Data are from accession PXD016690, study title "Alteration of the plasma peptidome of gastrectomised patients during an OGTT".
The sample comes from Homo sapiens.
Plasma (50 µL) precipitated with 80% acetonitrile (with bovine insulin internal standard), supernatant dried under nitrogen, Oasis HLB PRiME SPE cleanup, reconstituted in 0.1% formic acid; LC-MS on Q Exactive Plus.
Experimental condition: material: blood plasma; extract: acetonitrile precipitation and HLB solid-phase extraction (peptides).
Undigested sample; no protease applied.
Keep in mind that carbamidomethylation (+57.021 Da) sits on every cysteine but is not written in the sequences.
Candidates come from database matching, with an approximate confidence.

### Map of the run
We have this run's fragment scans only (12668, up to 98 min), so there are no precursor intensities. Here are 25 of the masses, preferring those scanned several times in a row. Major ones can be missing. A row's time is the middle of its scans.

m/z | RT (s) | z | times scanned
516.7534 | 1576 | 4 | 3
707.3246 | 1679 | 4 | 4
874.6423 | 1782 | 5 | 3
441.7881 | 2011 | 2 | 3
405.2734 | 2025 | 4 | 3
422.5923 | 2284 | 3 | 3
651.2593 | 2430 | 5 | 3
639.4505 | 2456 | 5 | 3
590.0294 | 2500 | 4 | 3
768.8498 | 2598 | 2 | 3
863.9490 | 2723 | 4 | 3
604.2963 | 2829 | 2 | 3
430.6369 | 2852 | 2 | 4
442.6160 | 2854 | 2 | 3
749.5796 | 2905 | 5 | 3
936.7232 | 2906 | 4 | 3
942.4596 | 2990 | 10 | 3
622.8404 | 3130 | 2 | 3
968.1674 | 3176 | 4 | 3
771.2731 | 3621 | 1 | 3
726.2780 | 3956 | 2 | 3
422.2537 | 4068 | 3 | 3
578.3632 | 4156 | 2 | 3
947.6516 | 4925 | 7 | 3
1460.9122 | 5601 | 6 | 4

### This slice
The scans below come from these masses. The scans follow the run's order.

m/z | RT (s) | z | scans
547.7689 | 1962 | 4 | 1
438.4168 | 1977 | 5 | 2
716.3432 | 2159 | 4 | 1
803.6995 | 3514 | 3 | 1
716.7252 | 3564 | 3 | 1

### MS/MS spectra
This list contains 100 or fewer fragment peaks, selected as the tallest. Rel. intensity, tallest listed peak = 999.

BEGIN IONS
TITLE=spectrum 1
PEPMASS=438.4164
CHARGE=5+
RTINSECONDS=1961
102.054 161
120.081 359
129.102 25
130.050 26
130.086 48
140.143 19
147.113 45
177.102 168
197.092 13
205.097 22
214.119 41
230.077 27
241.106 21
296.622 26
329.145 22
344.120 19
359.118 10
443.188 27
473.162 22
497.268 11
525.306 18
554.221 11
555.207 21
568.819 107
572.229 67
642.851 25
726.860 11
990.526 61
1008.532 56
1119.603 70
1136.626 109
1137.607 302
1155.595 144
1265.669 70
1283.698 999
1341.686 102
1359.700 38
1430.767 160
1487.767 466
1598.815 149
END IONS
Top hit: VNDNEEGFFSARGHRPLDK (high)
Peak annotations:
- immonium E, 102.05
- immonium F, 120.08
- y1-18, 129.10
- y1-17, 130.09
- y1, 147.11
- internal GF-28, 177.10
- b2-17, 197.09
- internal GF, 205.10
- b2, 214.12
- internal ND, 230.08
- b3, 329.15
- internal NDN, 344.12
- internal DNE, 359.12
- b4, 443.19
- internal NDNE, 473.16
- y9^2, 525.31
- b5-18, 554.22
- b5-17, 555.21
- y10^2, 568.82
- b5, 572.23
- y10-17, 1119.60
- y10, 1136.63
- y11, 1283.70
- y12, 1430.77
- y14-18, 1598.82

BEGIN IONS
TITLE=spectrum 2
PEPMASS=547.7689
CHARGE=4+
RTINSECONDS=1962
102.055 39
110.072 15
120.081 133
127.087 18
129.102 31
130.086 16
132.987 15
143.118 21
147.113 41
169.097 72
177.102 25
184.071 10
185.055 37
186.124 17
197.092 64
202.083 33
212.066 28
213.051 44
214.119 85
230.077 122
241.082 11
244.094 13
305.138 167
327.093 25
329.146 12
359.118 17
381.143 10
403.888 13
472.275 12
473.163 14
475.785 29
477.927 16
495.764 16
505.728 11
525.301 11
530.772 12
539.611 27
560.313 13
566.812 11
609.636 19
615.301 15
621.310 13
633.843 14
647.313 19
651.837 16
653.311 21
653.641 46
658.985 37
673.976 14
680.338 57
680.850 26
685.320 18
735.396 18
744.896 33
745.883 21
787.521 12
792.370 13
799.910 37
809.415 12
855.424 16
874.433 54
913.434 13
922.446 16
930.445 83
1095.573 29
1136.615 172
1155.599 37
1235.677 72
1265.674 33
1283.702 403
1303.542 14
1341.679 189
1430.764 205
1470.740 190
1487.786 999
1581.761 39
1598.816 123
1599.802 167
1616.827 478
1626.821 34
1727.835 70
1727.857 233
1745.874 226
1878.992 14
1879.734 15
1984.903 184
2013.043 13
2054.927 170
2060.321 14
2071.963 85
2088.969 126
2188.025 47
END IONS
The same neutral mass as scan 1, in a different charge state and at about the same time. Shared peaks include that scan's b2, b3, y1, y9^2, y10, y11 and y12.
Top hit: VNDNEEGFFSARGHRPLDK (high)
Peak annotations:
- immonium E, 102.06
- immonium H, 110.07
- immonium F, 120.08
- y1-18, 129.10
- y1-17, 130.09
- y1, 147.11
- a2, 186.12
- b2-17, 197.09
- internal ND-28, 202.08
- b2, 214.12
- internal ND, 230.08
- internal NE, 244.09
- b3, 329.15
- internal DNE, 359.12
- y4, 472.28
- internal NDNE, 473.16
- y9^2, 525.30
- y14^3, 539.61
- y11-17^2, 633.84
- y17^3, 658.99
- y13-18^2, 735.40
- y14-18^2, 799.91
- y10, 1136.62
- y11-18, 1265.67
- y11, 1283.70
- y12, 1430.76
- y13-17, 1470.74
- y13, 1487.79
- y14-18, 1598.82
- y14-17, 1599.80
- y14, 1616.83
- y15-18, 1727.86
- y15, 1745.87
- y18-17, 2071.96
- y18, 2088.97

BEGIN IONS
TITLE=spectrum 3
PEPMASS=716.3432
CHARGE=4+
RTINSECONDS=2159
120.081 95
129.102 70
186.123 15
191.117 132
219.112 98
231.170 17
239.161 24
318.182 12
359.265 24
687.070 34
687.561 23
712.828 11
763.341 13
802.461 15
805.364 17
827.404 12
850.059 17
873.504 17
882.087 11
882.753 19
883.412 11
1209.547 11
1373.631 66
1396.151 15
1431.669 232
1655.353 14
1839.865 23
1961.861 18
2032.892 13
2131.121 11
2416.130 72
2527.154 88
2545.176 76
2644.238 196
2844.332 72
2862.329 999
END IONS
Top hit: AFVEKCCKADDKETCFAEEGKKLV (fairly high)
Peak annotations:
- immonium F, 120.08
- a2, 191.12
- b2, 219.11
- y2, 231.17
- b3, 318.18
- y3, 359.27
- y19^3, 763.34
- y7, 802.46
- y14^2, 827.40
- y8, 873.50
- y22^3, 882.09
- b10, 1209.55
- y23^2, 1396.15
- prec^2, 1431.67
- y16, 1839.87
- y20, 2416.13
- y21-18, 2527.15
- y21, 2545.18
- y22, 2644.24
- prec, 2862.33

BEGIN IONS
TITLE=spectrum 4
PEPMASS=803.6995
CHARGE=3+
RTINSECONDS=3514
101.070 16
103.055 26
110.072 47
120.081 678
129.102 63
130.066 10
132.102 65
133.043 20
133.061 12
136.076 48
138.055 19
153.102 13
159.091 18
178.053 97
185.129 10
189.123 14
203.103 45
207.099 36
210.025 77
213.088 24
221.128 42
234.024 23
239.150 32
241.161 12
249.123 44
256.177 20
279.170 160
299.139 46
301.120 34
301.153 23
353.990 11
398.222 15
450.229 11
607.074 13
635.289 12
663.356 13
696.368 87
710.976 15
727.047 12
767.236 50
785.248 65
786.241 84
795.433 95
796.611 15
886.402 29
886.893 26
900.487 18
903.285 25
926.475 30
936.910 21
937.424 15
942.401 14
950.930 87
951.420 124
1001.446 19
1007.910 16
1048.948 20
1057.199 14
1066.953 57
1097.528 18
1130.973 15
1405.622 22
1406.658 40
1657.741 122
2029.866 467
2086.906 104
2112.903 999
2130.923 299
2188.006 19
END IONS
Top hit: VRPEVDVMCTAFHDNEETFL (high)
Peak annotations:
- immonium H, 110.07
- immonium F, 120.08
- y1, 132.10
- immonium C(cam), 133.04
- internal TF-28, 221.13
- b2-17, 239.15
- internal TF, 249.12
- b2, 256.18
- y2, 279.17
- b7^2, 398.22
- b6, 696.37
- b7, 795.43
- b15^2, 886.40
- b8, 926.48
- b16-17^2, 942.40
- b14, 1657.74
- b17, 2029.87
- b18-18, 2112.90
- b18, 2130.92

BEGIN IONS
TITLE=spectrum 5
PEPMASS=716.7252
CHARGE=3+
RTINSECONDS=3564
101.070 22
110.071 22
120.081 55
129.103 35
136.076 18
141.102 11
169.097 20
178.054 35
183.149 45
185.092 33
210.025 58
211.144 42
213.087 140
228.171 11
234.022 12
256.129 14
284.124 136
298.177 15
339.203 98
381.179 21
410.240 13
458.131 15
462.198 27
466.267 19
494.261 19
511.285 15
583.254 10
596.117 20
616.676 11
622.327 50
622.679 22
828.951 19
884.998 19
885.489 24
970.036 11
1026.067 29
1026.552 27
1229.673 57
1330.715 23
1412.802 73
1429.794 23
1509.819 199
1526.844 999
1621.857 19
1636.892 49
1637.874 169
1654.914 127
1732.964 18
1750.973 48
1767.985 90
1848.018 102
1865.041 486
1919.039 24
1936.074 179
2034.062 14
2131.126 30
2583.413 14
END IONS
Top hit: PDAPLQPVTPLQLFEGRRN (high)
Peak annotations:
- immonium Q, 101.07
- immonium F, 120.08
- internal AP-28, 141.10
- internal AP, 169.10
- internal PL-28, 183.15
- a2, 185.09
- internal PL, 211.14
- b2, 213.09
- a3, 256.13
- b3, 284.12
- internal PVT, 298.18
- internal PLQ, 339.20
- b4, 381.18
- internal APLQ, 410.24
- a5, 466.27
- b5, 494.26
- b6, 622.33
- y18^2, 1026.07
- y10, 1229.67
- y11, 1330.72
- y12, 1429.79
- y13-17, 1509.82
- y13, 1526.84
- y14-18, 1636.89
- y14-17, 1637.87
- y14, 1654.91
- y15-17, 1750.97
- y15, 1767.99
- y16-17, 1848.02
- y16, 1865.04
- y17-17, 1919.04
- y17, 1936.07
- y18-17, 2034.06

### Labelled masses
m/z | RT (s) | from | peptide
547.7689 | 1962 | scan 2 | VNDNEEGFFSARGHRPLDK
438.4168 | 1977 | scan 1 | VNDNEEGFFSARGHRPLDK
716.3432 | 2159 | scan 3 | AFVEKCCKADDKETCFAEEGKKLV
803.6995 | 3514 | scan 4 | VRPEVDVMCTAFHDNEETFL
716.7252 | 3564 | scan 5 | PDAPLQPVTPLQLFEGRRN